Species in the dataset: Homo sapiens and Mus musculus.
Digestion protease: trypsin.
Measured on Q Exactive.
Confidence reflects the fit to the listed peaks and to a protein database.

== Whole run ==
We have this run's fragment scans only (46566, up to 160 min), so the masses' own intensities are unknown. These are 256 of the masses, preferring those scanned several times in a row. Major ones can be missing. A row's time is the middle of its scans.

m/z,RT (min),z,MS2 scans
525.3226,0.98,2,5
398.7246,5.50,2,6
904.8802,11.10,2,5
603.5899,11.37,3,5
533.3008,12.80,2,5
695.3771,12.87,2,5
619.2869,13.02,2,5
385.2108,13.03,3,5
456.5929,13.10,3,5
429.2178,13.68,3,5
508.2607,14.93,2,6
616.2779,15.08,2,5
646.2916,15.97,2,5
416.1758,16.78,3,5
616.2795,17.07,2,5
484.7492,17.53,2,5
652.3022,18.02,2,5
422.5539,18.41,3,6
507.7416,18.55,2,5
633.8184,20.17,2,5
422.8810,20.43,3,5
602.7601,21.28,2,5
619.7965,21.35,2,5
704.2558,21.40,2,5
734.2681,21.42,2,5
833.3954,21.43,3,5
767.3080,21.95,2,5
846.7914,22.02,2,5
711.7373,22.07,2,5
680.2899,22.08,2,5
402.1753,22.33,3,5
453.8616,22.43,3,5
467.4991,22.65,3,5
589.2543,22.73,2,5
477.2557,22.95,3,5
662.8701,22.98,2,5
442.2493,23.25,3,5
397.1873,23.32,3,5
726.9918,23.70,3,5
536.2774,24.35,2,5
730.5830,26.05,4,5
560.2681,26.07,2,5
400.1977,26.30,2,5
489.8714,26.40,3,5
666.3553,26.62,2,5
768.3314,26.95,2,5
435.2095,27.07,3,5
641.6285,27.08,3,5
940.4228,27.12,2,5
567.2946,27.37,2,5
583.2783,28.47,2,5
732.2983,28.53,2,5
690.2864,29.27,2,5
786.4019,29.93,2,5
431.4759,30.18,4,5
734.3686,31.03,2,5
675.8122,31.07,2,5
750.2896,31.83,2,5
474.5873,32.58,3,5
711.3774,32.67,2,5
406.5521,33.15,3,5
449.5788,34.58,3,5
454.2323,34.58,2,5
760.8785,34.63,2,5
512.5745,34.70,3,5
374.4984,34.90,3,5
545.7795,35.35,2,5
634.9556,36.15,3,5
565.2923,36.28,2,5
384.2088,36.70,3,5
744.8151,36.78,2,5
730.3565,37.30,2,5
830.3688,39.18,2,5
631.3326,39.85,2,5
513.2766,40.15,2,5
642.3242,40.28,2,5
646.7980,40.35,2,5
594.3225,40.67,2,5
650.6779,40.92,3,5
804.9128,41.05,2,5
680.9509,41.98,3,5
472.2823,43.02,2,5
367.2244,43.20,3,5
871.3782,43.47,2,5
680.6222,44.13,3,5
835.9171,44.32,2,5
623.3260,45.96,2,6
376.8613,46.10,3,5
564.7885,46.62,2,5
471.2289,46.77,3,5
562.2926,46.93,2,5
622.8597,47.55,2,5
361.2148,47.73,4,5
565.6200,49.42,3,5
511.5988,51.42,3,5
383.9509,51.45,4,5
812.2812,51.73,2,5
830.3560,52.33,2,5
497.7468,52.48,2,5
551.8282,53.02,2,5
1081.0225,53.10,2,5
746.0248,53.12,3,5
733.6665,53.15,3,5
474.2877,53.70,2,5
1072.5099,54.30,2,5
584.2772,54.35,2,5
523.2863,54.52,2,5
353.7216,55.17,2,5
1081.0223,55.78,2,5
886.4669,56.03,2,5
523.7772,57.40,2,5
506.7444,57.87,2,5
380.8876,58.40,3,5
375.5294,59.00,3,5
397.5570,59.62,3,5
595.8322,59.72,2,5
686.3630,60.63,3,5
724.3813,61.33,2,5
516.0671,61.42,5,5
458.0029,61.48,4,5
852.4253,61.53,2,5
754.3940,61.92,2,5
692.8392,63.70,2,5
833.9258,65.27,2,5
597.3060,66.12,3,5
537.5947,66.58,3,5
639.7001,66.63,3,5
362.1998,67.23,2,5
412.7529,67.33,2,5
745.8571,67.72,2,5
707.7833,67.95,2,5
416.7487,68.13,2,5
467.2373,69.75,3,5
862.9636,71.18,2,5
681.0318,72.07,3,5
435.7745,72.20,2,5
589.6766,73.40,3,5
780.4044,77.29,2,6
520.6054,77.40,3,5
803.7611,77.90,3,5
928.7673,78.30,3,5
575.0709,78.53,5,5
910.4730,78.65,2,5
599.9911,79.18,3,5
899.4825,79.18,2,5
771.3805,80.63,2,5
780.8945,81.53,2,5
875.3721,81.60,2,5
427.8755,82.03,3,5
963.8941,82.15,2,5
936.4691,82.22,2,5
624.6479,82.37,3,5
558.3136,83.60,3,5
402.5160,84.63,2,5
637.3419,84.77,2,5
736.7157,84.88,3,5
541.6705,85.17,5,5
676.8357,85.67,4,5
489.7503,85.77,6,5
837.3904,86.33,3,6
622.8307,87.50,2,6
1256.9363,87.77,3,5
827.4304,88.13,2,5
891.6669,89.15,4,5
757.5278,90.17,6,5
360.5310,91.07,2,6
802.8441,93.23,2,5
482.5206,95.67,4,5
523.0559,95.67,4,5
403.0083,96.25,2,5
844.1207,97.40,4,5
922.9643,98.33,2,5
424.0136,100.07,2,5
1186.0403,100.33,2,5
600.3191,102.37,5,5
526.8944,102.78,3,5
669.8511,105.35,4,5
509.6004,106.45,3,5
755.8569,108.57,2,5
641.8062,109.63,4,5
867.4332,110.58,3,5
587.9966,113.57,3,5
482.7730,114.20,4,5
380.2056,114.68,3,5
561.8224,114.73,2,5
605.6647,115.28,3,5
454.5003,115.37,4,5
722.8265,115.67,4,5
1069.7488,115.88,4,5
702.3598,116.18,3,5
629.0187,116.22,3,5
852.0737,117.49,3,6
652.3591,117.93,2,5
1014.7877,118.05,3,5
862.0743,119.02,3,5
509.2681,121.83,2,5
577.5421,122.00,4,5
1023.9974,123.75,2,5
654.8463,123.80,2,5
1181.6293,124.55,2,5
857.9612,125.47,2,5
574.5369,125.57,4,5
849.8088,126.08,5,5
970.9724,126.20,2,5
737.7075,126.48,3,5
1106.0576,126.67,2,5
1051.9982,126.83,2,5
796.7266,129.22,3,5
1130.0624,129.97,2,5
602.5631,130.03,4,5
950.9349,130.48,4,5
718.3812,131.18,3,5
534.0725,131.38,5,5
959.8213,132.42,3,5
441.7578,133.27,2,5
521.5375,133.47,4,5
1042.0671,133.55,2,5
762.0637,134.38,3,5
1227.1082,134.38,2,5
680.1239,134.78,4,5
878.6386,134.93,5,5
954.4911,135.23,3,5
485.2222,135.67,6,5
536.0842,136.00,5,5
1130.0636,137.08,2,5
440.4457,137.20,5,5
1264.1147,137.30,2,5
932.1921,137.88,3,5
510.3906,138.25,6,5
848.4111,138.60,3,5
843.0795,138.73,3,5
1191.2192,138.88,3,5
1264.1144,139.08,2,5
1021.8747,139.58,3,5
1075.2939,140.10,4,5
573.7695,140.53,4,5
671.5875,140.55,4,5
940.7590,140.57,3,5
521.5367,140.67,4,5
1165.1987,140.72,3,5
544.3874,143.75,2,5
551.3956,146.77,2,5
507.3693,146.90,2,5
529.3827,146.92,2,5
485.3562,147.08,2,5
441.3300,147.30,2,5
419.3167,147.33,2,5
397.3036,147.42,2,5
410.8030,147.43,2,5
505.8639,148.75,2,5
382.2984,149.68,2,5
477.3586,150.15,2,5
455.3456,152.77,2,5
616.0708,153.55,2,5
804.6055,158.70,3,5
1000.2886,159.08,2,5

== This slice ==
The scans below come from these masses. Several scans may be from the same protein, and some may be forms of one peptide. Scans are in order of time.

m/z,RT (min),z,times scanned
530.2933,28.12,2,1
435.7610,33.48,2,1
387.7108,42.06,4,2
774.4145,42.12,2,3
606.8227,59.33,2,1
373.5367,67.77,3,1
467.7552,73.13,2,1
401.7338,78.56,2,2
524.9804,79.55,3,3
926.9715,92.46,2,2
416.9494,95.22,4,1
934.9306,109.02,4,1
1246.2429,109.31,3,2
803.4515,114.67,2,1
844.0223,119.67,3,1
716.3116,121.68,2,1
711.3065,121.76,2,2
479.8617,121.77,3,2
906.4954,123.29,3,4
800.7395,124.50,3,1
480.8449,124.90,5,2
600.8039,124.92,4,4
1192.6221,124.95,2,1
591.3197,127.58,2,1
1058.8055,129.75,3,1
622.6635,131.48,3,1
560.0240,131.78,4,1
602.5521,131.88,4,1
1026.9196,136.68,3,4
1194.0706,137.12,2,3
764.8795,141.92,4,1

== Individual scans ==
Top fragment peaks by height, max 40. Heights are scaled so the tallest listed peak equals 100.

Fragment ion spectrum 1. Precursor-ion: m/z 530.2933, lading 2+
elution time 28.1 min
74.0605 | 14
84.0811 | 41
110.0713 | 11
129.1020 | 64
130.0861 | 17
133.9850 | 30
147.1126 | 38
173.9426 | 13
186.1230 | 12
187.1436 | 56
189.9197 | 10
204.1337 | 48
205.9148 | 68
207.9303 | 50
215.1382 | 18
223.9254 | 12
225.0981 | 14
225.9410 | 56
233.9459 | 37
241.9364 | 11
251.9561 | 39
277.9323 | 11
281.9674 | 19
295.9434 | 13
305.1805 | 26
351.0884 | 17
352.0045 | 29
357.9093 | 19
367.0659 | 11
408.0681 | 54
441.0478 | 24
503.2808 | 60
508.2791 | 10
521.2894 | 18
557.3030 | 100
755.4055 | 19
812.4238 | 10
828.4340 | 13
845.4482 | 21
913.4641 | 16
Explained peaks: 147.1126 is y1, 204.1337 is y2, 305.1805 is y3, 503.2808 is y5, 845.4482 is y8, 215.1382 is b2, 557.3030 is b5, 755.4055 is b7, 913.4641 is b9, 129.1020 is y1-H2O, 130.0861 is y1-NH3, 186.1230 is y2-H2O, 74.0605 is a1, 187.1436 is a2, 521.2894 is prec-H2O 2+, 84.0811 is Imm-K-NH3
Leading candidate: TLARDPTTGK (0.99)

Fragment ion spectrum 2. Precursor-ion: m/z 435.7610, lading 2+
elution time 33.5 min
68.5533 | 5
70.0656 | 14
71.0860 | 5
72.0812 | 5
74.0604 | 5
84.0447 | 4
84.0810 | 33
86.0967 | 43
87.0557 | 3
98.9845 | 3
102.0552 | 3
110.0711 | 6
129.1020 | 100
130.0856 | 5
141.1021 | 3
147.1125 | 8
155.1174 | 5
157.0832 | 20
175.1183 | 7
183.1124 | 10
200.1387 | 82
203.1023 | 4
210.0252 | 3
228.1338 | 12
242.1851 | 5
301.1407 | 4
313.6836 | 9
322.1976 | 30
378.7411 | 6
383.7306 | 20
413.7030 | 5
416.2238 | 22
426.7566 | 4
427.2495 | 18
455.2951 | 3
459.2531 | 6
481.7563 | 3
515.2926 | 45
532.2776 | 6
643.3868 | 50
Explained peaks: 203.1023 is y2, 416.2238 is y4, 515.2926 is y5, 643.3868 is y6, 322.1976 is y6 2+, 378.7411 is y7 2+, 228.1338 is b2, 455.2951 is b4, 313.6836 is y6-NH3 2+, 87.0557 is a1, 200.1387 is a2, 426.7566 is prec-H2O 2+, 427.2495 is prec-NH3 2+, 242.1851 is IK internal, 70.0656 is Imm-P, 72.0812 is Imm-V, 84.0810 is Imm-K-NH3, 86.0967 is Imm-L/I
Leading candidate: NIKVGRPS (0.98)

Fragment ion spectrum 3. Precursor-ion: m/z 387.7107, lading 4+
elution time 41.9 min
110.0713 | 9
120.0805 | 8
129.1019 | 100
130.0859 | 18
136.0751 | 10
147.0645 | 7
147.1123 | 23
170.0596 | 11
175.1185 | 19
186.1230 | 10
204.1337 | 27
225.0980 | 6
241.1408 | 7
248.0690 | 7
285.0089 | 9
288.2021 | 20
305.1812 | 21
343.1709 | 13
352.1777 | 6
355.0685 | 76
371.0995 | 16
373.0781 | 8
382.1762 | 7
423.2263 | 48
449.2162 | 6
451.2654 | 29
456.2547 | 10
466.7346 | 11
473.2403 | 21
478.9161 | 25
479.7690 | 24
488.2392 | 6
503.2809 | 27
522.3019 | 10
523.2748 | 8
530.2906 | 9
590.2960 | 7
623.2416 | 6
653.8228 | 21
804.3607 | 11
Compared with scan 1, the neutral mass is about 488.24 Da heavier. Recurring here: that scan's y1, y2, y3 and y5.
Explained peaks: 147.1123 is y1, 204.1337 is y2, 305.1812 is y3, 503.2809 is y5, 423.2263 is y8 2+, 479.7690 is y9 2+, 530.2906 is y10 2+, 653.8228 is y12 2+, 478.9161 is y13 3+, 590.2960 is b5, 523.2748 is b9 2+, 129.1019 is y1-H2O, 130.0859 is y1-NH3, 186.1230 is y2-H2O, 343.1709 is ARD internal, 456.2547 is LARD internal
Leading candidate: IKSC(cam)TLARDPTTGK (0.99)

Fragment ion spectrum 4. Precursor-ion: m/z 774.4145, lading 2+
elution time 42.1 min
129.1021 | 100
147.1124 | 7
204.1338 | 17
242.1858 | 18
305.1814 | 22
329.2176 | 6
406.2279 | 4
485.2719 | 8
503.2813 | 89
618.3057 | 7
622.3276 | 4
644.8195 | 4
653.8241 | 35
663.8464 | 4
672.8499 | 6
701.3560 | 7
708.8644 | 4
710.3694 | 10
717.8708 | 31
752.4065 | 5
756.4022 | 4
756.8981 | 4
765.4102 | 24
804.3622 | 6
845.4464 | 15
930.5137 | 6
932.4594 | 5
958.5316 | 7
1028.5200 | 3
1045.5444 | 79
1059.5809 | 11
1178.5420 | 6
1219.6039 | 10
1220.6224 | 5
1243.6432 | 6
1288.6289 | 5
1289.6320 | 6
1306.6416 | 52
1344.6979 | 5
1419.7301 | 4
The same neutral mass as scan 3, in a different charge state and at about the same time. Recurring here: scan 3's y1, y2, y3, y5 and y12 2+.
Explained peaks: 147.1124 is y1, 204.1338 is y2, 305.1814 is y3, 406.2279 is y4, 503.2813 is y5, 618.3057 is y6, 845.4464 is y8, 958.5316 is y9, 1059.5809 is y10, 1219.6039 is y11, 1306.6416 is y12, 653.8241 is y12 2+, 717.8708 is y13 2+, 242.1858 is b2, 329.2176 is b3, 930.5137 is b8, 1045.5444 is b9, 1243.6432 is b11, 622.3276 is b11 2+, 1344.6979 is b12, 672.8499 is b12 2+, 701.3560 is b13 2+, 129.1021 is y1-H2O, 485.2719 is y5-H2O, 1288.6289 is y12-H2O, 644.8195 is y12-H2O 2+, 708.8644 is y13-H2O 2+, 756.4022 is b7-H2O, 1028.5200 is b9-NH3, 663.8464 is b12-H2O 2+, 765.4102 is prec-H2O 2+, 1289.6320 is y12-H2O iso1
Leading candidate: IKSC(cam)TLARDPTTGK (0.99)

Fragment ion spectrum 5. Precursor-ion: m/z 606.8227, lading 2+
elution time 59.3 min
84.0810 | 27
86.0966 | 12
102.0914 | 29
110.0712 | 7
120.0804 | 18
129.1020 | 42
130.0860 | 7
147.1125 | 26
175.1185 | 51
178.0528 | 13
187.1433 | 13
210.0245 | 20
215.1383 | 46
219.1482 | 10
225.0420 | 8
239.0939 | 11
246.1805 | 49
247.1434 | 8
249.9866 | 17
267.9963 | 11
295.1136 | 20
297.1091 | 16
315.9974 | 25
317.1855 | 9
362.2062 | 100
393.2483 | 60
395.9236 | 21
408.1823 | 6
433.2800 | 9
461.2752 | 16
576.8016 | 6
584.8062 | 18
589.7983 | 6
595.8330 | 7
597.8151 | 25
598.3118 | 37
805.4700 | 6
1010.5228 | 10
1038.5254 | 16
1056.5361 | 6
Explained peaks: none
Leading candidate: no peptide assigned

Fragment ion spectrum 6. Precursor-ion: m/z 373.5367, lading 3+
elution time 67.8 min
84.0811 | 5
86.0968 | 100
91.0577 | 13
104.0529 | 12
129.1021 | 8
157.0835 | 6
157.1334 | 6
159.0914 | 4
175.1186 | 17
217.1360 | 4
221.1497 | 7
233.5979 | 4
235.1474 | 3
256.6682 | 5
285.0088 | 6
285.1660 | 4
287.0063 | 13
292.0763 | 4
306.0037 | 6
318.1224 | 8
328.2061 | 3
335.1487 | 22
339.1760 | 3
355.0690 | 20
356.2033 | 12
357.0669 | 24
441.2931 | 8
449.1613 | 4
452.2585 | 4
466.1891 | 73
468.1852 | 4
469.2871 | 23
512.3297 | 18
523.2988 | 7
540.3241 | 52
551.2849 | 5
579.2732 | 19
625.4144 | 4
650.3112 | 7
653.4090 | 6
Explained peaks: 175.1186 is y1, 335.1487 is y2, 466.1891 is y3, 233.5979 is y3 2+, 579.2732 is y4, 650.3112 is y5, 285.1660 is b2, 356.2033 is b3, 469.2871 is b4, 235.1474 is b4 2+, 540.3241 is b5, 653.4090 is b6, 318.1224 is y2-NH3, 449.1613 is y3-NH3, 339.1760 is b3-NH3, 452.2585 is b4-NH3, 523.2988 is b5-NH3, 328.2061 is a3, 441.2931 is a4, 512.3297 is a5, 625.4144 is a6, 292.0763 is MC(cam) internal, 86.0968 is Imm-L/I, 104.0529 is Imm-M
Leading candidate: QRALAIMC(cam)R (0.99)

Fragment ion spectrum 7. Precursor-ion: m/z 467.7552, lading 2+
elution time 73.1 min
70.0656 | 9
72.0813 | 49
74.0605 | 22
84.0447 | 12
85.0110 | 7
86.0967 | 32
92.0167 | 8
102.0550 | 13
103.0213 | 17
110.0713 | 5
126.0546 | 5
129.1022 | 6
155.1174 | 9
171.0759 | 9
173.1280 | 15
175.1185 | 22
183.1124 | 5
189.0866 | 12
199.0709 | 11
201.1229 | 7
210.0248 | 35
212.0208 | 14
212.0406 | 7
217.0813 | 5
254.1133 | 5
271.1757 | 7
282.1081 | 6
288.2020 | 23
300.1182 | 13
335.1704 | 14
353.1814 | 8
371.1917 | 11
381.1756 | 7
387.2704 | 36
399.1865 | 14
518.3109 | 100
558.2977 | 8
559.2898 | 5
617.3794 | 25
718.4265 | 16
Explained peaks: 175.1185 is y1, 288.2020 is y2, 387.2704 is y3, 518.3109 is y4, 617.3794 is y5, 718.4265 is y6, 217.0813 is b2, 271.1757 is y2-NH3, 199.0709 is b2-H2O, 300.1182 is b3-H2O, 399.1865 is b4-H2O, 102.0550 is a1, 189.0866 is a2, 173.1280 is TV-CO internal, 183.1124 is TV-H2O internal, 201.1229 is TV internal, 72.0813 is Imm-V, 74.0605 is Imm-T, 84.0447 is Imm-E-H2O, 86.0967 is Imm-L/I
Leading candidate: ESTVMVLR (0.99)

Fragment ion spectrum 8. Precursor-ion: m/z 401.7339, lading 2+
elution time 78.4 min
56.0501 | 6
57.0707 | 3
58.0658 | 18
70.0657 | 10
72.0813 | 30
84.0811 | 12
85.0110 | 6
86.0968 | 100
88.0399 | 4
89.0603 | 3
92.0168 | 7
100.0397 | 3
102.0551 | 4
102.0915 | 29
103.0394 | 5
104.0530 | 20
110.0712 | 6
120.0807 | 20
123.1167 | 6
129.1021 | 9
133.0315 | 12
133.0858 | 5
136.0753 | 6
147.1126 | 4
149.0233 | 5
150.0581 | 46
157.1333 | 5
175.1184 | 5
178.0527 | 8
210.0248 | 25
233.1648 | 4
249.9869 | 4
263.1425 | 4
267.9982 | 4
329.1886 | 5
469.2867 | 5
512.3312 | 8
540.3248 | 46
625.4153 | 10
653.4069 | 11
Against scan 6, the neutral mass is about 316.14 Da lighter. The peaks in common include that scan's b4, b5 and b6. Moved by the same mass: that scan's y3 to 150.0581 (y1 here), y4 to 263.1425 (y2 here).
Explained peaks: 150.0581 is y1, 263.1425 is y2, 469.2867 is b4, 540.3248 is b5, 653.4069 is b6, 329.1886 is y6-NH3 2+, 512.3312 is a5, 625.4153 is a6, 86.0968 is Imm-L/I, 104.0530 is Imm-M
Leading candidate: QRALAIM (0.75) or anything else (0.25)

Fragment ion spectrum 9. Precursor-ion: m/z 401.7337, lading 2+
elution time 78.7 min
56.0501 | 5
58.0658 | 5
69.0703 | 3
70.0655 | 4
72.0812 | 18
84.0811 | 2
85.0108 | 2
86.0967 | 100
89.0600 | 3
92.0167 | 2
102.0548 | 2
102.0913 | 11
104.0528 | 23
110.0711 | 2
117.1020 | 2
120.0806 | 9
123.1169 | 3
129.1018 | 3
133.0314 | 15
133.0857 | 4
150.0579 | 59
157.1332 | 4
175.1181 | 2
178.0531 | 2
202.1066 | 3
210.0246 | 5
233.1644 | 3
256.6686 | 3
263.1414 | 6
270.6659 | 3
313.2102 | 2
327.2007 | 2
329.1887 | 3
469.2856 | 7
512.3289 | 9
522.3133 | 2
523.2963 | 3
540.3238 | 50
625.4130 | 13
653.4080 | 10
Against scan 6, this peptide measures about 316.14 Da lighter. The peaks in common include scan 6's b4, b5 and b6. Moved by the same mass: scan 6's y3 to 150.0579 (y1 here), y4 to 263.1414 (y2 here).
Explained peaks: 150.0579 is y1, 263.1414 is y2, 469.2856 is b4, 540.3238 is b5, 270.6659 is b5 2+, 653.4080 is b6, 329.1887 is y6-NH3 2+, 522.3133 is b5-H2O, 523.2963 is b5-NH3, 512.3289 is a5, 625.4130 is a6, 86.0967 is Imm-L/I, 104.0528 is Imm-M
Leading candidate: QRALAIM (0.75) or anything else (0.25)

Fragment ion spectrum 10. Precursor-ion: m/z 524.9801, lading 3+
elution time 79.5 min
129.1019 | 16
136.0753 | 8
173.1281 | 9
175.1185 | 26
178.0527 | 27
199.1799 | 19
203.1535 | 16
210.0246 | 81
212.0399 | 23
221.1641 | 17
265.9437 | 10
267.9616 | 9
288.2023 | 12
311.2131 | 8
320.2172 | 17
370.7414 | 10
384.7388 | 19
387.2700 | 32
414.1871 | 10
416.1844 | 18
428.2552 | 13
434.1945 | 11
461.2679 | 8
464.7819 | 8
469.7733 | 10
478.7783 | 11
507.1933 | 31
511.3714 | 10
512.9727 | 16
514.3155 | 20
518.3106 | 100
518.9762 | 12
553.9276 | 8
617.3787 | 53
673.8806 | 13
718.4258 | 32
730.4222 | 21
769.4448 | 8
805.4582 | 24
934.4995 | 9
Relative to scan 7, this peptide measures about 638.42 Da heavier. Recurring here: that scan's y1, y2, y3, y4, y5 and y6.
Explained peaks: 175.1185 is y1, 288.2023 is y2, 387.2700 is y3, 518.3106 is y4, 617.3787 is y5, 718.4258 is y6, 805.4582 is y7, 934.4995 is y8, 673.8806 is y11 2+, 730.4222 is y12 2+, 511.3714 is b4, 320.2172 is b5 2+, 384.7388 is b6 2+, 428.2552 is b7 2+, 478.7783 is b8 2+, 311.2131 is b5-H2O 2+, 469.7733 is b8-H2O 2+, 199.1799 is a2, 518.9762 is prec-H2O 3+
Leading candidate: LLRKQESTVMVLR (0.99)

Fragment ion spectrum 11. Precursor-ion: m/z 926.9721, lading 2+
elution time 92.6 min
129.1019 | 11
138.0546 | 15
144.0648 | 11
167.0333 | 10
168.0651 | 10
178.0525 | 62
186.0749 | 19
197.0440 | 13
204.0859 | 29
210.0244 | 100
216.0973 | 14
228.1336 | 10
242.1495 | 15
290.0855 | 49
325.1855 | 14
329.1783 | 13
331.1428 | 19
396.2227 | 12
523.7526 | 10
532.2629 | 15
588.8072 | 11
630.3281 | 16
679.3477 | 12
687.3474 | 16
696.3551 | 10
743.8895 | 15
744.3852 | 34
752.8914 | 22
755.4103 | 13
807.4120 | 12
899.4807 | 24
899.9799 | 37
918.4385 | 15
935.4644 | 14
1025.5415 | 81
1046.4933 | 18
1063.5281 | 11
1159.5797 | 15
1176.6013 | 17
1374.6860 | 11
Explained peaks: 679.3477 is b6, 807.4120 is b7, 935.4644 is b8, 1063.5281 is b9, 532.2629 is b9 2+, 1176.6013 is b10, 588.8072 is b10 2+, 696.3551 is b12 2+, 752.8914 is b13 2+, 331.1428 is y3-H2O, 325.1855 is b3-H2O, 396.2227 is b4-H2O, 918.4385 is b8-NH3, 1046.4933 is b9-NH3, 523.7526 is b9-NH3 2+, 1159.5797 is b10-NH3, 630.3281 is b11-H2O 2+, 1374.6860 is b12-NH3, 687.3474 is b12-H2O 2+, 743.8895 is b13-H2O 2+, 744.3852 is b13-NH3 2+, 329.1783 is LTN internal
Leading candidate: QTIAHQQQQLTNLQMA (0.90)

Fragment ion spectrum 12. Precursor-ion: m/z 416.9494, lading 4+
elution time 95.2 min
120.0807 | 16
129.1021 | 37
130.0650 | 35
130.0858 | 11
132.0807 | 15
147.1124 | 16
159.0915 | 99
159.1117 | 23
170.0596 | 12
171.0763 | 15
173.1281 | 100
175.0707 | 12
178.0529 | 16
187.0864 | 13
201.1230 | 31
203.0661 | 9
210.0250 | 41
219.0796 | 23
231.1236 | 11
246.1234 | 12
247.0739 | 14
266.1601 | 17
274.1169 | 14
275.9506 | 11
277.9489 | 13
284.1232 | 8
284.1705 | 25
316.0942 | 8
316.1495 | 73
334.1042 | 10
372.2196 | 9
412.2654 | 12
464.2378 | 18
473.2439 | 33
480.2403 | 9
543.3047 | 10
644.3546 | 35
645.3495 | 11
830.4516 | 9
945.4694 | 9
Explained peaks: 147.1124 is y1, 284.1705 is y2, 412.2654 is y3, 543.3047 is y4, 644.3546 is y5, 830.4516 is y7, 945.4694 is y8, 473.2439 is y8 2+, 201.1230 is b2, 316.1495 is b3, 129.1021 is y1-H2O, 130.0858 is y1-NH3, 266.1601 is y2-H2O, 464.2378 is y8-H2O 2+, 173.1281 is a2, 175.0707 is DS-CO internal, 203.0661 is DS internal, 219.0796 is MS internal, 246.1234 is SW-CO internal, 247.0739 is DM internal, 274.1169 is SW internal, 316.0942 is DMS-H2O internal, 334.1042 is DMS internal, 159.0915 is Imm-W
Leading candidate: SIDMSWDSVTMKHK (0.99)

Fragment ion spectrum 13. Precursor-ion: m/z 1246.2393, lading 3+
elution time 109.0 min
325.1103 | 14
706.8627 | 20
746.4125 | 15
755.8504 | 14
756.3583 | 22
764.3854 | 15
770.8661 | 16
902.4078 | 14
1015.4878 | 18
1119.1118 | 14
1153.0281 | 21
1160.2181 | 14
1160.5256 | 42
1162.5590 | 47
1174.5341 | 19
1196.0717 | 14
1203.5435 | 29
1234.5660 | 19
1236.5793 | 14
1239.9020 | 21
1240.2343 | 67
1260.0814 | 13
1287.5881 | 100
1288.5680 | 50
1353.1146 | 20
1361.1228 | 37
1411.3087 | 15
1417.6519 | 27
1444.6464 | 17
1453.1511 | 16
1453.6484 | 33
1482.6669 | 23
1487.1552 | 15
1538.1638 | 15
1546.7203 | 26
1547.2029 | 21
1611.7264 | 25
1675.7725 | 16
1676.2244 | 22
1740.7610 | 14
Explained peaks: 764.3854 is y8, 1174.5341 is y21 2+, 1287.5881 is y23 2+, 1361.1228 is y24 2+, 1417.6519 is y25 2+, 1546.7203 is y27 2+, 1675.7725 is y29 2+, 902.4078 is b7, 1015.4878 is b8, 1162.5590 is b9, 1538.1638 is y27-NH3 2+, 1239.9020 is prec-H2O 3+, 1240.2343 is prec-NH3 3+
Leading candidate: KEKEEEELFPESERPEMLSEQEHMSISGSSAR at M+1 (0.40) or KEKEEEELFPESERPEMLSEQ(deam)EHMSISGSSAR (0.10) or anything else (0.50)

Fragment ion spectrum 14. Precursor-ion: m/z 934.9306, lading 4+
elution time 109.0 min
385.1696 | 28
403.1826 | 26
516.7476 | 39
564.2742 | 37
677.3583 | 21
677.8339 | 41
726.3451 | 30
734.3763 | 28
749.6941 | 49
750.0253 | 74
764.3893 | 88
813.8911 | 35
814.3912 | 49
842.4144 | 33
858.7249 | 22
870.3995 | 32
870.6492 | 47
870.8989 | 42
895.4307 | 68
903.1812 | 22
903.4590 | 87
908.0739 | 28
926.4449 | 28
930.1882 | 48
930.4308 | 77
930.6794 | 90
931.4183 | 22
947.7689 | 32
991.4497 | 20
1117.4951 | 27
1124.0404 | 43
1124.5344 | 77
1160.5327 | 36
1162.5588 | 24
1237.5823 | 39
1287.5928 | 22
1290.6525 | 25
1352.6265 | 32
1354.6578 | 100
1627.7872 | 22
Explained peaks: 564.2742 is y6, 677.3583 is y7, 764.3893 is y8, 895.4307 is y9, 516.7476 is y10 2+, 1287.5928 is y23 2+, 858.7249 is y23 3+, 1117.4951 is y29 3+, 870.3995 is y30 4+, 1162.5588 is b9, 1352.6265 is b22 2+, 947.7689 is b23 3+, 991.4497 is b24 3+, 930.1882 is prec-H2O 4+, 930.4308 is prec-NH3 4+, 870.6492 is y30 4+ iso1, 870.8989 is y30 4+ iso2, 930.6794 is prec-NH3 4+ iso1
Leading candidate: KEKEEEELFPESERPEMLSEQEHMSISGSSAR at M+1 (0.30) or KEKEEEELFPESERPEMLSEQ(deam)EHMSISGSSAR (0.05) or anything else (0.65)

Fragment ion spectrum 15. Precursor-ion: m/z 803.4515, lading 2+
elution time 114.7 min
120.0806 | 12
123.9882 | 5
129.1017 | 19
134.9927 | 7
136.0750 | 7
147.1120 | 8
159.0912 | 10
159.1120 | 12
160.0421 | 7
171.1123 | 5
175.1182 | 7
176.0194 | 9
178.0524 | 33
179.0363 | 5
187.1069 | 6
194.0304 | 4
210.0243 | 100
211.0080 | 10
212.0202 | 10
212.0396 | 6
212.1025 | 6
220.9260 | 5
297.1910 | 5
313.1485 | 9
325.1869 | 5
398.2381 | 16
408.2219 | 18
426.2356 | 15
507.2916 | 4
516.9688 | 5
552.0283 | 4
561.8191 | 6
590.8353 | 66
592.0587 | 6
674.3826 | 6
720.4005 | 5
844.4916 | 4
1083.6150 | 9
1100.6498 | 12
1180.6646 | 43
Explained peaks: 147.1120 is y1, 674.3826 is y8, 844.4916 is y10, 1083.6150 is y13, 1180.6646 is y14, 590.8353 is y14 2+, 313.1485 is b4, 426.2356 is b5, 129.1017 is y1-H2O, 408.2219 is b5-H2O, 171.1123 is a2, 398.2381 is a5, 212.1025 is PGG internal, 325.1869 is PGGL internal, 507.2916 is PPAAAV internal
Leading candidate: TPGGLPPAAAVAAAAATAK (0.90)

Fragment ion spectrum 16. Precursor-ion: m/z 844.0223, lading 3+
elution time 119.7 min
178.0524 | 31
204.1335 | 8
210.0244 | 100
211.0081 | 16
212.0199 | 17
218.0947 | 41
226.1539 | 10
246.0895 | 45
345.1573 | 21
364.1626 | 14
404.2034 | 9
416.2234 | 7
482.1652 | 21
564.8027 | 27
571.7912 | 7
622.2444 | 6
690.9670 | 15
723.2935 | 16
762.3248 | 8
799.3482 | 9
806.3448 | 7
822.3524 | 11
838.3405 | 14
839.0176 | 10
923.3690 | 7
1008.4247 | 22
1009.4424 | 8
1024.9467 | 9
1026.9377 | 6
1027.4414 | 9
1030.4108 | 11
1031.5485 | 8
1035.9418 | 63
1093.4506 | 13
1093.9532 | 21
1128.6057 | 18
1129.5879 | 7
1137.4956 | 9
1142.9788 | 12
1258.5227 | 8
Explained peaks: 204.1335 is y2, 364.1626 is y3, 622.2444 is y5, 723.2935 is y6, 1008.4247 is y9, 923.3690 is y16 2+, 1035.9418 is y18 2+, 1093.4506 is y19 2+, 1142.9788 is y20 2+, 762.3248 is y20 3+, 246.0895 is b2, 345.1573 is b3, 1258.5227 is b11, 1026.9377 is y18-H2O 2+, 218.0947 is a2, 838.3405 is prec-NH3 3+, 226.1539 is PK internal, 1027.4414 is y18-H2O 2+ iso1, 1093.9532 is y19 2+ iso1
Leading candidate: NMVDPKDIDDDLEGEVTEEC(cam)GK, carrying a sodium ion in place of a proton (+21.982 Da) at an undetermined site (0.90)

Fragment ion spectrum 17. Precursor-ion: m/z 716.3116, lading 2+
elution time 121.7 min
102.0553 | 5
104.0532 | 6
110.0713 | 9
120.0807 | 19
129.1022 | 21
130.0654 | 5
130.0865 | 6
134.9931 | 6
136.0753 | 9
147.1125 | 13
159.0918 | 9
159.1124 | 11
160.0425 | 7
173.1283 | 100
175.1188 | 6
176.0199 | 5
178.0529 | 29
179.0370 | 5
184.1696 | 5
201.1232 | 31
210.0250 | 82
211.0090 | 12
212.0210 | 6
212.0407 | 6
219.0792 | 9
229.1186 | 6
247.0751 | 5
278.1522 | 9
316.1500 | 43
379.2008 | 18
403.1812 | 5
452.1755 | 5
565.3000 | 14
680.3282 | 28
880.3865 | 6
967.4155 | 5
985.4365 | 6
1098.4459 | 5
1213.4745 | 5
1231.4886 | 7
Relative to scan 12, this peptide measures about 233.16 Da lighter. The peaks in common include that scan's b2, b3 and y1.
Explained peaks: 147.1125 is y1, 278.1522 is y2, 379.2008 is y3, 565.3000 is y5, 680.3282 is y6, 985.4365 is y8, 1231.4886 is y10, 201.1232 is b2, 316.1500 is b3, 129.1022 is y1-H2O, 130.0865 is y1-NH3, 880.3865 is y7-H2O, 967.4155 is y8-H2O, 1213.4745 is y10-H2O, 173.1283 is a2, 219.0792 is MS internal, 229.1186 is ID internal, 247.0751 is DM internal, 403.1812 is DSVT internal, 104.0532 is Imm-M, 159.0918 is Imm-W
Leading candidate: SIDMSW(diox)DSVTMK (0.90)

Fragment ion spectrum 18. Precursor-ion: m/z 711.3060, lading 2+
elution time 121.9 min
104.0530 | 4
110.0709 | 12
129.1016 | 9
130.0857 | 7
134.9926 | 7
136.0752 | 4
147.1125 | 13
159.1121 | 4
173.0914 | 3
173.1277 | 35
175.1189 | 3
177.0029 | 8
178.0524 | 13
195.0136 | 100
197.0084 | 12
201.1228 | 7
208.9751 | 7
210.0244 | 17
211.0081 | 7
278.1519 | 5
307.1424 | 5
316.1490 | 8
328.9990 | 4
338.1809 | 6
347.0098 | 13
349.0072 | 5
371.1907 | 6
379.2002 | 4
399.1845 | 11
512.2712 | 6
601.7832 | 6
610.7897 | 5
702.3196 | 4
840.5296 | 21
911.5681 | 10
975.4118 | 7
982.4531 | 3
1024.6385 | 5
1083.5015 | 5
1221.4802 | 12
Relative to scan 17, this peptide measures about 10.01 Da lighter. Shared peaks include scan 17's b2, b3, y1, y2 and y3. Shifted by that mass: scan 17's y8 to 975.4118, y10 to 1221.4802.
Explained peaks: 147.1125 is y1, 278.1519 is y2, 379.2002 is y3, 975.4118 is y8, 1221.4802 is y10, 201.1228 is b2, 316.1490 is b3, 129.1016 is y1-H2O, 130.0857 is y1-NH3, 173.1277 is a2, 104.0530 is Imm-M
Leading candidate: SIDMSWDSVTMK + a sodium ion in place of a proton (+21.982 Da) (site open) (0.90)

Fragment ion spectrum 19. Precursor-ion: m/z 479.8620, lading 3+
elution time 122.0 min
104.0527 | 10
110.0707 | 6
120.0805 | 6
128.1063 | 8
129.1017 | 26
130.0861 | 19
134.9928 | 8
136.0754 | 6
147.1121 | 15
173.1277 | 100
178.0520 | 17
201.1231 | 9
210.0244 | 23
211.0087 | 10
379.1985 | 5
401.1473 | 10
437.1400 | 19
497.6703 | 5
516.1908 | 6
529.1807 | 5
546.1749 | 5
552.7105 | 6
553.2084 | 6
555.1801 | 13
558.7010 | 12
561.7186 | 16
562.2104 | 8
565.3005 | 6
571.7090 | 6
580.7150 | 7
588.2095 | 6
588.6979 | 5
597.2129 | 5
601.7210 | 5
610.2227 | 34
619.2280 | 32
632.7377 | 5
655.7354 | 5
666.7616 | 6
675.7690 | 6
Relative to scan 17, this peptide measures about 5.96 Da heavier. Recurring here: scan 17's b2, y1, y3 and y5.
Explained peaks: 147.1121 is y1, 379.1985 is y3, 565.3005 is y5, 561.7186 is y9 2+, 619.2280 is y10 2+, 675.7690 is y11 2+, 201.1231 is b2, 129.1017 is y1-H2O, 130.0861 is y1-NH3, 552.7105 is y9-H2O 2+, 553.2084 is y9-NH3 2+, 610.2227 is y10-H2O 2+, 666.7616 is y11-H2O 2+, 173.1277 is a2, 104.0527 is Imm-M
Leading candidate: SIDMSWDSVTMK, carrying a calcium ion in place of two protons (+37.947 Da) at an undetermined site (0.90)

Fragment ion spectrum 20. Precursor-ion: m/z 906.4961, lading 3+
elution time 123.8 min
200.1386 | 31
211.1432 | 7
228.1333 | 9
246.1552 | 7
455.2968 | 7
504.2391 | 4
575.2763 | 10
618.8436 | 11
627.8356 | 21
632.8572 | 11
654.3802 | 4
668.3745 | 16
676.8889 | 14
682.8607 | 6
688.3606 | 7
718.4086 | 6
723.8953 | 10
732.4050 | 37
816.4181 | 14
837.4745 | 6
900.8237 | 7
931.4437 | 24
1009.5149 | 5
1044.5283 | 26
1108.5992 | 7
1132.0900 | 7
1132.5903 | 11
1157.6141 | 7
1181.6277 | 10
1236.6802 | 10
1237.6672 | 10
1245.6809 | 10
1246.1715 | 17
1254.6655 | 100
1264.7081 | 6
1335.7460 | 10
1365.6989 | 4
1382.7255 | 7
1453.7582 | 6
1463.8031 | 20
Relative to scan 2, the neutral mass is about 1846.96 Da heavier. Recurring here: scan 2's b2 and b4. Moved by the same mass, divided by the ion's charge: scan 2's y6 2+ to 1245.6809 (y23 2+ here).
Explained peaks: 246.1552 is y2, 504.2391 is y4, 575.2763 is y5, 688.3606 is y6, 816.4181 is y7, 931.4437 is y8, 1044.5283 is y9, 1157.6141 is y10, 1254.6655 is y11, 627.8356 is y11 2+, 1382.7255 is y12, 1453.7582 is y13, 1132.0900 is y21 2+, 1181.6277 is y22 2+, 1245.6809 is y23 2+, 228.1333 is b2, 455.2968 is b4, 1264.7081 is b12, 632.8572 is b12 2+, 1335.7460 is b13, 668.3745 is b13 2+, 1463.8031 is b14, 732.4050 is b14 2+, 837.4745 is b16 2+, 1365.6989 is y12-NH3, 682.8607 is y12-H2O 2+, 723.8953 is b14-NH3 2+, 200.1386 is a2, 900.8237 is prec-NH3 3+, 211.1432 is PI internal, 1132.5903 is y21 2+ iso1
Leading candidate: NIKVGRPSNIGQAQPIIDQLAEEAR (0.99)

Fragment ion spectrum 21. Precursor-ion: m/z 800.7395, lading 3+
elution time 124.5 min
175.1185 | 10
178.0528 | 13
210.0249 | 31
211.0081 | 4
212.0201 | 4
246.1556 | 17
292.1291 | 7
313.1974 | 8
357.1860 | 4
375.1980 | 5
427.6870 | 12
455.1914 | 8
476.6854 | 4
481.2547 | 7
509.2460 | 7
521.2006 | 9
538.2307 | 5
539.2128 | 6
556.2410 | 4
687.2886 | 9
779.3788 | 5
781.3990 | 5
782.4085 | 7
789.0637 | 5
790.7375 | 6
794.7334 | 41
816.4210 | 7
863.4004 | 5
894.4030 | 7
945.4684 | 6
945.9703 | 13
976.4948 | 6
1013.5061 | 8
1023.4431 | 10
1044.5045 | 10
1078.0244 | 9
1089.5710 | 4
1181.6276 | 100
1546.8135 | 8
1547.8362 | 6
Explained peaks: 175.1185 is y1, 246.1556 is y2, 375.1980 is y3, 816.4210 is y7, 1044.5045 is y19 2+, 313.1974 is b3, 1013.5061 is b19 2+, 1078.0244 is b20 2+, 357.1860 is y3-H2O, 794.7334 is prec-H2O 3+
Leading candidate: VGRPSNIGQAQPIIDQLAEEAR plus a potassium ion in place of a proton (+37.956 Da), site not determined (0.40) or anything else (0.60)

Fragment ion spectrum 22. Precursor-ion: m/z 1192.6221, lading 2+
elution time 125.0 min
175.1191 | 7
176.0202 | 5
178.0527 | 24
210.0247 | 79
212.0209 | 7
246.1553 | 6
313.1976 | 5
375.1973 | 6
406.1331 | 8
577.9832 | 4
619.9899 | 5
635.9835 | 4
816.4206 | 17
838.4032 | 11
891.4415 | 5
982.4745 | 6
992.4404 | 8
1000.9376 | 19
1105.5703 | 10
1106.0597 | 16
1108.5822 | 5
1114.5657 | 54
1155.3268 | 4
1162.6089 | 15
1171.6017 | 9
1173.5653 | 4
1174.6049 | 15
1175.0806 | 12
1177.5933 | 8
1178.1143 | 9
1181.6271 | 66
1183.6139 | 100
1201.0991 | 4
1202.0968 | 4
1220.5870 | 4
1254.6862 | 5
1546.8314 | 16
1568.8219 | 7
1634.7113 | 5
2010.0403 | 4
Explained peaks: 175.1191 is y1, 246.1553 is y2, 375.1973 is y3, 838.4032 is y7, 1114.5657 is y20 2+, 313.1976 is b3, 1108.5822 is b11, 1546.8314 is b15, 2010.0403 is b19, 1105.5703 is b21 2+, 1106.0597 is y20-NH3 2+, 1183.6139 is prec-H2O 2+
Leading candidate: VGRPSNIGQAQPIIDQLAEEAR and a sodium ion in place of a proton (+21.982 Da), position not fixed by the fragments (0.40) or anything else (0.60)

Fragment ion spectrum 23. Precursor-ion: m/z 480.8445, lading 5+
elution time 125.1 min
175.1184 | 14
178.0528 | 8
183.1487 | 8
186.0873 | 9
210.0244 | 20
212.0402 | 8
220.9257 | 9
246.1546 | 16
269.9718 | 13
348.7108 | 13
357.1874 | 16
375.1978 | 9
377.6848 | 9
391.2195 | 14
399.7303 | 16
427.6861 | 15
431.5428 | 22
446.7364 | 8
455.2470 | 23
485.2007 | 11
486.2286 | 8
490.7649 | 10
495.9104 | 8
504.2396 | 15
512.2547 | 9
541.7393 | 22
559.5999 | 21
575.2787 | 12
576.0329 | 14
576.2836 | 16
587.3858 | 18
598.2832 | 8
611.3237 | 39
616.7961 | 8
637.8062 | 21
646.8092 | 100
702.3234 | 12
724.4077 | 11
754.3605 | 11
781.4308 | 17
Against scan 20, the neutral mass is about 317.28 Da lighter. Shared peaks include that scan's y2, y4 and y5.
Explained peaks: 175.1184 is y1, 246.1546 is y2, 375.1978 is y3, 504.2396 is y4, 575.2787 is y5, 485.2007 is y8 2+, 541.7393 is y9 2+, 598.2832 is y10 2+, 646.8092 is y11 2+, 611.3237 is b6, 724.4077 is b7, 781.4308 is b8, 391.2195 is b8 2+, 455.2470 is b9 2+, 490.7649 is b10 2+, 357.1874 is y3-H2O, 486.2286 is y4-H2O, 637.8062 is y11-H2O 2+, 702.3234 is y12-NH3 2+, 446.7364 is b9-NH3 2+, 186.0873 is GQ internal
Leading candidate: VGRPSNIGQAQPIIDQLAEEAR plus a calcium ion in place of two protons (+37.947 Da), site not determined (0.90)

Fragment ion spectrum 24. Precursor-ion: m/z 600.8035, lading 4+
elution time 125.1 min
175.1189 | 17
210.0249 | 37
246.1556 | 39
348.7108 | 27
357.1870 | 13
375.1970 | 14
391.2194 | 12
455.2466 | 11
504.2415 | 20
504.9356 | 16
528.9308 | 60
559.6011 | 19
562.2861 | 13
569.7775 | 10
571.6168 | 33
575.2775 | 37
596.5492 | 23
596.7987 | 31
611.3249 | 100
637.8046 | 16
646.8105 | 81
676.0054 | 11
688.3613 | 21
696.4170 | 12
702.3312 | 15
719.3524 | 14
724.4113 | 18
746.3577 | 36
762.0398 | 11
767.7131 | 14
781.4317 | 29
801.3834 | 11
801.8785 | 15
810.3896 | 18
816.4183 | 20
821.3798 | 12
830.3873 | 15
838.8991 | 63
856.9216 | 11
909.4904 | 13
Same neutral mass as scan 23, in a different charge state and at about the same time. Shared peaks include that scan's b8 2+, b9 2+, y1, y2, y3, y4, y5 and y11 2+.
Explained peaks: 175.1189 is y1, 246.1556 is y2, 375.1970 is y3, 504.2415 is y4, 575.2775 is y5, 688.3613 is y6, 816.4183 is y7, 646.8105 is y11 2+, 746.3577 is y13 2+, 810.3896 is y14 2+, 838.8991 is y15 2+, 767.7131 is y21 3+, 611.3249 is b6, 724.4113 is b7, 781.4317 is b8, 391.2194 is b8 2+, 909.4904 is b9, 455.2466 is b9 2+, 856.9216 is b16 2+, 357.1870 is y3-H2O, 637.8046 is y11-H2O 2+, 702.3312 is y12-NH3 2+, 801.3834 is y14-H2O 2+, 801.8785 is y14-NH3 2+, 830.3873 is y15-NH3 2+, 696.4170 is a7, 596.5492 is prec-NH3 4+, 596.7987 is prec-NH3 4+ iso1
Leading candidate: VGRPSNIGQAQPIIDQLAEEAR, carrying a calcium ion in place of two protons (+37.947 Da) at an undetermined site (0.90)

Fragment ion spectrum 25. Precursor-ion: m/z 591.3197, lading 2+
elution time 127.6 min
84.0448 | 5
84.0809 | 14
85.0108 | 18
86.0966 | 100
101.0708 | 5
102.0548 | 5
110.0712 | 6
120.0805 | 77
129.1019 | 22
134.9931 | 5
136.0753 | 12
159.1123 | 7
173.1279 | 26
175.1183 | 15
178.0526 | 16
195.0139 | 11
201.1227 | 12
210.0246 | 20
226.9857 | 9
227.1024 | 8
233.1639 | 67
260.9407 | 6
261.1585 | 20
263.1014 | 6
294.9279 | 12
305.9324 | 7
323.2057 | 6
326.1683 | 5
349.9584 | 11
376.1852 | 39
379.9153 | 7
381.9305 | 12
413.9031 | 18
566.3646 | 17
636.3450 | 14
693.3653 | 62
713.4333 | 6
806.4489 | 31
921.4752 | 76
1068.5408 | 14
Explained peaks: 175.1183 is y1, 636.3450 is y5, 693.3653 is y6, 806.4489 is y7, 921.4752 is y8, 1068.5408 is y9, 261.1585 is b2, 376.1852 is b3, 233.1639 is a2, 263.1014 is FD internal, 84.0448 is Imm-Q-NH3, 86.0966 is Imm-L/I, 101.0708 is Imm-Q, 120.0805 is Imm-F, 136.0753 is Imm-Y
Leading candidate: LFDLGGQYLR (0.99)

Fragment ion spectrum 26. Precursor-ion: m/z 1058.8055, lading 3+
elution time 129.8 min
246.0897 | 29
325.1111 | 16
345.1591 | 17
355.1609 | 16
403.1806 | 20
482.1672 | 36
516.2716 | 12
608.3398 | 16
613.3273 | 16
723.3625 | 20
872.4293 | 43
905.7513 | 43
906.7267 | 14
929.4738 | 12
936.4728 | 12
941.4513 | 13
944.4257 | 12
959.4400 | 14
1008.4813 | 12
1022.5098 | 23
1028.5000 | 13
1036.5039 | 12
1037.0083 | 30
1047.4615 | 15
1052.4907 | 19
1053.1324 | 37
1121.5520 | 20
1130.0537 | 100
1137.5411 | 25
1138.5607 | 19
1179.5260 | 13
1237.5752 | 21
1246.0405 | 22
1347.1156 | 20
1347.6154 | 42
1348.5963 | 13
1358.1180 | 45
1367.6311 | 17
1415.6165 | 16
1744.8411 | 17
Explained peaks: 1137.5411 is y10, 1367.6311 is y12, 1358.1180 is y24 2+, 1415.6165 is y25 2+, 246.0897 is b2, 345.1591 is b3, 1053.1324 is prec-NH3 3+
Leading candidate: NMVDPKDIDDDLEGEVTEEC(cam)GKFGAVNR plus a sodium ion in place of a proton (+21.982 Da), site not determined (0.40) or anything else (0.60)

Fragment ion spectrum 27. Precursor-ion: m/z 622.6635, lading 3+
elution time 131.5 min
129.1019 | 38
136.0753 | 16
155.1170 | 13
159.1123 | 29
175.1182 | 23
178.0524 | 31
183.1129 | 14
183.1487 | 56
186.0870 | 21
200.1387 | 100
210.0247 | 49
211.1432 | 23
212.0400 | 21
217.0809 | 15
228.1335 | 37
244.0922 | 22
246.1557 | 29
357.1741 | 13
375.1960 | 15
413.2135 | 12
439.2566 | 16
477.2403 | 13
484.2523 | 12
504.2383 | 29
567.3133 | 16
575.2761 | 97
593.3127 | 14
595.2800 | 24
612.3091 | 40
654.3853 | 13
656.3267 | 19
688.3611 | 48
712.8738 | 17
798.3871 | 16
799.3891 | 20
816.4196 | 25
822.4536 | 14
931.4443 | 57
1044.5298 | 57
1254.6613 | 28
Compared with scan 20, this peptide measures about 851.50 Da lighter. The peaks in common include that scan's y2, y4, y5, y6, y7, y8, y9 and y11. Shifted by that mass: scan 20's b12 to 413.2135 (b4 here), b13 to 484.2523 (b5 here), b14 to 612.3091 (b6 here).
Explained peaks: 175.1182 is y1, 246.1557 is y2, 375.1960 is y3, 504.2383 is y4, 575.2761 is y5, 688.3611 is y6, 816.4196 is y7, 931.4443 is y8, 1044.5298 is y9, 1254.6613 is y11, 228.1335 is b2, 413.2135 is b4, 484.2523 is b5, 612.3091 is b6, 822.4536 is b8, 799.3891 is y7-NH3, 595.2800 is b6-NH3, 200.1387 is a2, 183.1487 is PI-CO internal, 186.0870 is GQ internal, 211.1432 is PI internal, 244.0922 is DQ internal, 357.1741 is IDQ internal, 439.2566 is PIID internal, 567.3133 is PIIDQ internal
Leading candidate: NIGQAQPIIDQLAEEAR (0.99)

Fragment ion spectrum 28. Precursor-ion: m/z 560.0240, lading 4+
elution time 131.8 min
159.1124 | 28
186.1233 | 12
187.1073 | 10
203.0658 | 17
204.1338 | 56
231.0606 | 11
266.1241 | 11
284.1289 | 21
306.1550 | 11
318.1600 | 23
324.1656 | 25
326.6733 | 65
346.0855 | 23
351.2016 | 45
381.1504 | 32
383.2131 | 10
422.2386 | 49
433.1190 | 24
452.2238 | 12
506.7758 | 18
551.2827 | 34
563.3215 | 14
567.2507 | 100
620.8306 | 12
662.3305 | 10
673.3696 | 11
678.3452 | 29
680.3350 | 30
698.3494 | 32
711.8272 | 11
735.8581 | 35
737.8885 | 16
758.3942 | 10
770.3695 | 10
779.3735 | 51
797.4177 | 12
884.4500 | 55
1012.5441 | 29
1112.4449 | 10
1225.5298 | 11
Explained peaks: 204.1338 is y2, 351.2016 is y3, 422.2386 is y4, 551.2827 is y5, 698.3494 is y6, 797.4177 is y7, 884.4500 is y8, 1012.5441 is y9, 506.7758 is y9 2+, 563.3215 is y10 2+, 620.8306 is y11 2+, 678.3452 is y12 2+, 735.8581 is y13 2+, 779.3735 is y14 2+, 187.1073 is b2, 324.1656 is b3, 452.2238 is b4, 567.2507 is b5, 284.1289 is b5 2+, 680.3350 is b6, 1112.4449 is b10, 1225.5298 is b11, 770.3695 is b14 2+, 186.1233 is y2-H2O, 306.1550 is b3-H2O, 662.3305 is b6-H2O, 711.8272 is b13-H2O 2+, 159.1124 is a2, 203.0658 is SD internal, 231.0606 is DD internal, 266.1241 is HQ internal, 346.0855 is DDD internal, 381.1504 is HQD internal, 433.1190 is SDDD internal
Leading candidate: SVHQDLSDDDIKSVFEAFGK (0.99)

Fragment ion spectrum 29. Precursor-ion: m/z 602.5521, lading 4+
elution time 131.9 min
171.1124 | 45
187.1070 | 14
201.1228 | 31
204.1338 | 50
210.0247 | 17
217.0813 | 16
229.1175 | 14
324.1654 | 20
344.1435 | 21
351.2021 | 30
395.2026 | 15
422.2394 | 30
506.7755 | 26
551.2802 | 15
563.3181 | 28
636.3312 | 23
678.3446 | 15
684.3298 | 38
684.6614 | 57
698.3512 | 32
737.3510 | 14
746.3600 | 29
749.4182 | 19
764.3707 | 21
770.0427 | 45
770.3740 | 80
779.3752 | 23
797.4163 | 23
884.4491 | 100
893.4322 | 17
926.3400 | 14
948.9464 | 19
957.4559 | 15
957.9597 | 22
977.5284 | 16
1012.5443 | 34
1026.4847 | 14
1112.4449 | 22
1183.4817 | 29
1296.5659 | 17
Against scan 28, the neutral mass is about 170.11 Da heavier. Recurring here: scan 28's y6, y7, y8, y9, y9 2+, y10 2+, y12 2+ and y14 2+. Shifted by that mass: scan 28's b5 to 737.3510 (b7 here).
Explained peaks: 204.1338 is y2, 351.2021 is y3, 422.2394 is y4, 551.2802 is y5, 698.3512 is y6, 797.4163 is y7, 884.4491 is y8, 1012.5443 is y9, 506.7755 is y9 2+, 563.3181 is y10 2+, 678.3446 is y12 2+, 779.3752 is y14 2+, 893.4322 is y16 2+, 957.4559 is y17 2+, 684.3298 is y18 3+, 746.3600 is y20 3+, 770.0427 is y21 3+, 171.1124 is b2, 737.3510 is b7, 187.1070 is y2-NH3, 770.3740 is y14-H2O 2+, 948.9464 is y17-NH3 2+, 201.1228 is LS internal, 229.1175 is DL internal, 324.1654 is SVH internal, 344.1435 is DDI internal, 395.2026 is ASVH internal, 684.6614 is y18 3+ iso1, 957.9597 is y17 2+ iso1
Leading candidate: VASVHQDLSDDDIKSVFEAFGK (0.99)

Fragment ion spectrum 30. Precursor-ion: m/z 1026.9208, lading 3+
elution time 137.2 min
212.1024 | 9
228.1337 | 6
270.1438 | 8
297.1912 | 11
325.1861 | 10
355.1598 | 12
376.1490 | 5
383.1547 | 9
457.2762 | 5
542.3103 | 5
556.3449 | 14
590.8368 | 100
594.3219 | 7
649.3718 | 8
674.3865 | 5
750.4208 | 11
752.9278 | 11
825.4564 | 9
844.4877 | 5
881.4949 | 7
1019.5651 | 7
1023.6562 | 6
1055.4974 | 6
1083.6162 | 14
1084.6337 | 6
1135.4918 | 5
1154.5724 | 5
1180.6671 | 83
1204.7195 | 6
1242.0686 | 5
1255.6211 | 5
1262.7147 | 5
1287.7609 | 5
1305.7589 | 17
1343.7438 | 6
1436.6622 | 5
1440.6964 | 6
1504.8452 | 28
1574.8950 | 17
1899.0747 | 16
Against scan 15, this peptide measures about 1472.85 Da heavier. Shared peaks include that scan's y8, y10, y13, y14 and y14 2+. Moved by the same mass: scan 15's b5 to 1899.0747 (b20 here).
Explained peaks: 674.3865 is y8, 844.4877 is y10, 1083.6162 is y13, 542.3103 is y13 2+, 1180.6671 is y14, 590.8368 is y14 2+, 1504.8452 is y18, 752.9278 is y18 2+, 556.3449 is b6, 881.4949 is b9, 1204.7195 is b12, 1305.7589 is b13, 1574.8950 is b16, 1899.0747 is b20, 212.1024 is PGG internal, 228.1337 is GGL internal, 270.1438 is TPA internal, 325.1861 is PGGL internal, 649.3718 is PPMPLL internal
Leading candidate: VGKAVTPPMPLLTPATPGGLPPAAAVAAAAATAK (0.90)

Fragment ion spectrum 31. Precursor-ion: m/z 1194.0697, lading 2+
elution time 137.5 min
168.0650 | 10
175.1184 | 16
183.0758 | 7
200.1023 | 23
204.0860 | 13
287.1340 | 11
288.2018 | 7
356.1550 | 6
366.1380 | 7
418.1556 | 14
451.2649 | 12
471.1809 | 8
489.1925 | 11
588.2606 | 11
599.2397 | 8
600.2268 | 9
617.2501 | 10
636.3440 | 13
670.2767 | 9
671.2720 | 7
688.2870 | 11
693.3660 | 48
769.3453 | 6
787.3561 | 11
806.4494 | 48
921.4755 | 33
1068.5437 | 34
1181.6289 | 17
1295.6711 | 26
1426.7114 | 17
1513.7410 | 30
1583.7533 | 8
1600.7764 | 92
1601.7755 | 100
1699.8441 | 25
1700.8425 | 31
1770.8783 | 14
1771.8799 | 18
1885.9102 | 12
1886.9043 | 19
Relative to scan 25, this peptide measures about 1205.50 Da heavier. The peaks in common include scan 25's y1, y5, y6, y7, y8 and y9.
Explained peaks: 175.1184 is y1, 288.2018 is y2, 451.2649 is y3, 636.3440 is y5, 693.3660 is y6, 806.4494 is y7, 921.4755 is y8, 1068.5437 is y9, 1181.6289 is y10, 1295.6711 is y11, 1426.7114 is y12, 1513.7410 is y13, 1600.7764 is y14, 1699.8441 is y15, 1770.8783 is y16, 1885.9102 is y17, 200.1023 is b2, 287.1340 is b3, 617.2501 is b6, 688.2870 is b7, 787.3561 is b8, 1583.7533 is y14-NH3, 183.0758 is b2-NH3, 356.1550 is b4-H2O, 599.2397 is b6-H2O, 600.2268 is b6-NH3, 670.2767 is b7-H2O, 769.3453 is b8-H2O, 418.1556 is SSQD internal, 1601.7755 is y14 iso1, 1700.8425 is y15 iso1, 1771.8799 is y16 iso1, 1886.9043 is y17 iso1
Leading candidate: AQSSQDAVSSMNLFDLGGQYLR (0.99)

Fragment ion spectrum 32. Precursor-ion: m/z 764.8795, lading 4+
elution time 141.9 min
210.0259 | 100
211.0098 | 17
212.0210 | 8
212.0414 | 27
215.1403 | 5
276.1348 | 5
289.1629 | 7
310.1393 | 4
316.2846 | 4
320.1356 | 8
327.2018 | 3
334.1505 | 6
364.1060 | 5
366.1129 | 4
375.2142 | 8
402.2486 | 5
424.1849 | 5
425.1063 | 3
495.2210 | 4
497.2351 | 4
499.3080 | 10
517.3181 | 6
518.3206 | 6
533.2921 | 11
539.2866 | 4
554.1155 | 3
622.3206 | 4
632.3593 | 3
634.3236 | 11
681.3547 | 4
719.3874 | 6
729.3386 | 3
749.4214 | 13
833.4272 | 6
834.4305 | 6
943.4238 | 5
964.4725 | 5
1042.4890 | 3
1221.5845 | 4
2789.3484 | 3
Explained peaks: 289.1629 is y3, 402.2486 is y4, 533.2921 is y5, 632.3593 is y6, 719.3874 is y7, 833.4272 is y8, 964.4725 is y9, 1221.5845 is y11, 276.1348 is b3, 943.4238 is b8, 1042.4890 is b9, 834.4305 is y8 iso1
Leading candidate: GFAFVEYEVPEAAQLALEQMNSVMLGGR (0.90)

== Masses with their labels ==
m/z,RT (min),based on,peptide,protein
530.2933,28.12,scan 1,TLARDPTTGK,PUF60
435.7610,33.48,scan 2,NIKVGRPS,PUF60
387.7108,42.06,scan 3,IKSC(cam)TLARDPTTGK,PUF60
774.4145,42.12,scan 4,IKSC(cam)TLARDPTTGK,PUF60
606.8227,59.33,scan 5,unlabelled,-
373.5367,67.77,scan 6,QRALAIMC(cam)R,PUF60
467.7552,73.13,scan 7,ESTVMVLR,PUF60
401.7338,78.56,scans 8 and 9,QRALAIM (uncertain),"PUF60, if the peptide is right"
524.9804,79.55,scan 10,LLRKQESTVMVLR,PUF60
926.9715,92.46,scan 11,QTIAHQQQQLTNLQMA,PUF60
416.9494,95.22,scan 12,SIDMSWDSVTMKHK,PUF60
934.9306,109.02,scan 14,KEKEEEELFPESERPEMLSEQEHMSISGSSAR at M+1 (only a guess),"PUF60, if the peptide is right"
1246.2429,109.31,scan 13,KEKEEEELFPESERPEMLSEQEHMSISGSSAR at M+1 (only a guess),"PUF60, if the peptide is right"
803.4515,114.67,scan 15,TPGGLPPAAAVAAAAATAK,PUF60
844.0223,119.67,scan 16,NMVDPKDIDDDLEGEVTEEC(cam)GK with a sodium ion in place of a proton (+21.982 Da); the site is not settled,PUF60
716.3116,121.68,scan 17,SIDMSW(diox)DSVTMK,PUF60
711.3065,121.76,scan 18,"SIDMSWDSVTMK, carrying a sodium ion in place of a proton (+21.982 Da) at an undetermined site",PUF60
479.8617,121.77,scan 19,"SIDMSWDSVTMK plus a calcium ion in place of two protons (+37.947 Da), site not determined",PUF60
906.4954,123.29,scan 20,NIKVGRPSNIGQAQPIIDQLAEEAR,PUF60
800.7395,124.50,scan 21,"VGRPSNIGQAQPIIDQLAEEAR plus a potassium ion in place of a proton (+37.956 Da), site not determined (only a guess)","PUF60, if the peptide is right"
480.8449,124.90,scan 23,VGRPSNIGQAQPIIDQLAEEAR with a calcium ion in place of two protons (+37.947 Da); the site is not settled,PUF60
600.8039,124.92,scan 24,VGRPSNIGQAQPIIDQLAEEAR with a calcium ion in place of two protons (+37.947 Da); the site is not settled,PUF60
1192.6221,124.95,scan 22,VGRPSNIGQAQPIIDQLAEEAR with a sodium ion in place of a proton (+21.982 Da); the site is not settled (only a guess),"PUF60, if the peptide is right"
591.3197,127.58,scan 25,LFDLGGQYLR,PUF60
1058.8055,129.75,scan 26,"NMVDPKDIDDDLEGEVTEEC(cam)GKFGAVNR plus a sodium ion in place of a proton (+21.982 Da), site not determined (only a guess)","PUF60, if the peptide is right"
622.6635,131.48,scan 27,NIGQAQPIIDQLAEEAR,PUF60
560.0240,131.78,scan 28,SVHQDLSDDDIKSVFEAFGK,PUF60
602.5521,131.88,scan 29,VASVHQDLSDDDIKSVFEAFGK,PUF60
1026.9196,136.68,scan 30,VGKAVTPPMPLLTPATPGGLPPAAAVAAAAATAK,PUF60
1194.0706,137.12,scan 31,AQSSQDAVSSMNLFDLGGQYLR,PUF60
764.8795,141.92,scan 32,GFAFVEYEVPEAAQLALEQMNSVMLGGR,PUF60

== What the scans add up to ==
- Scans 1, 2, 3, 4, 6, 7, 10, 11, 12, 15, 16, 17, 18, 19, 20, 23, 24, 25, 27, 28, 29, 30, 31 and 32: 20 peptides of Poly(U)-binding-splicing factor PUF60 (PUF60, Q9UHX1, Homo sapiens). These scans cover residues 86-101, 122-130, 157-223, 230-265, 277-332 and 455-489 of its 559 residues. Scans 8, 9, 13, 14, 21, 22 and 26 may belong here too.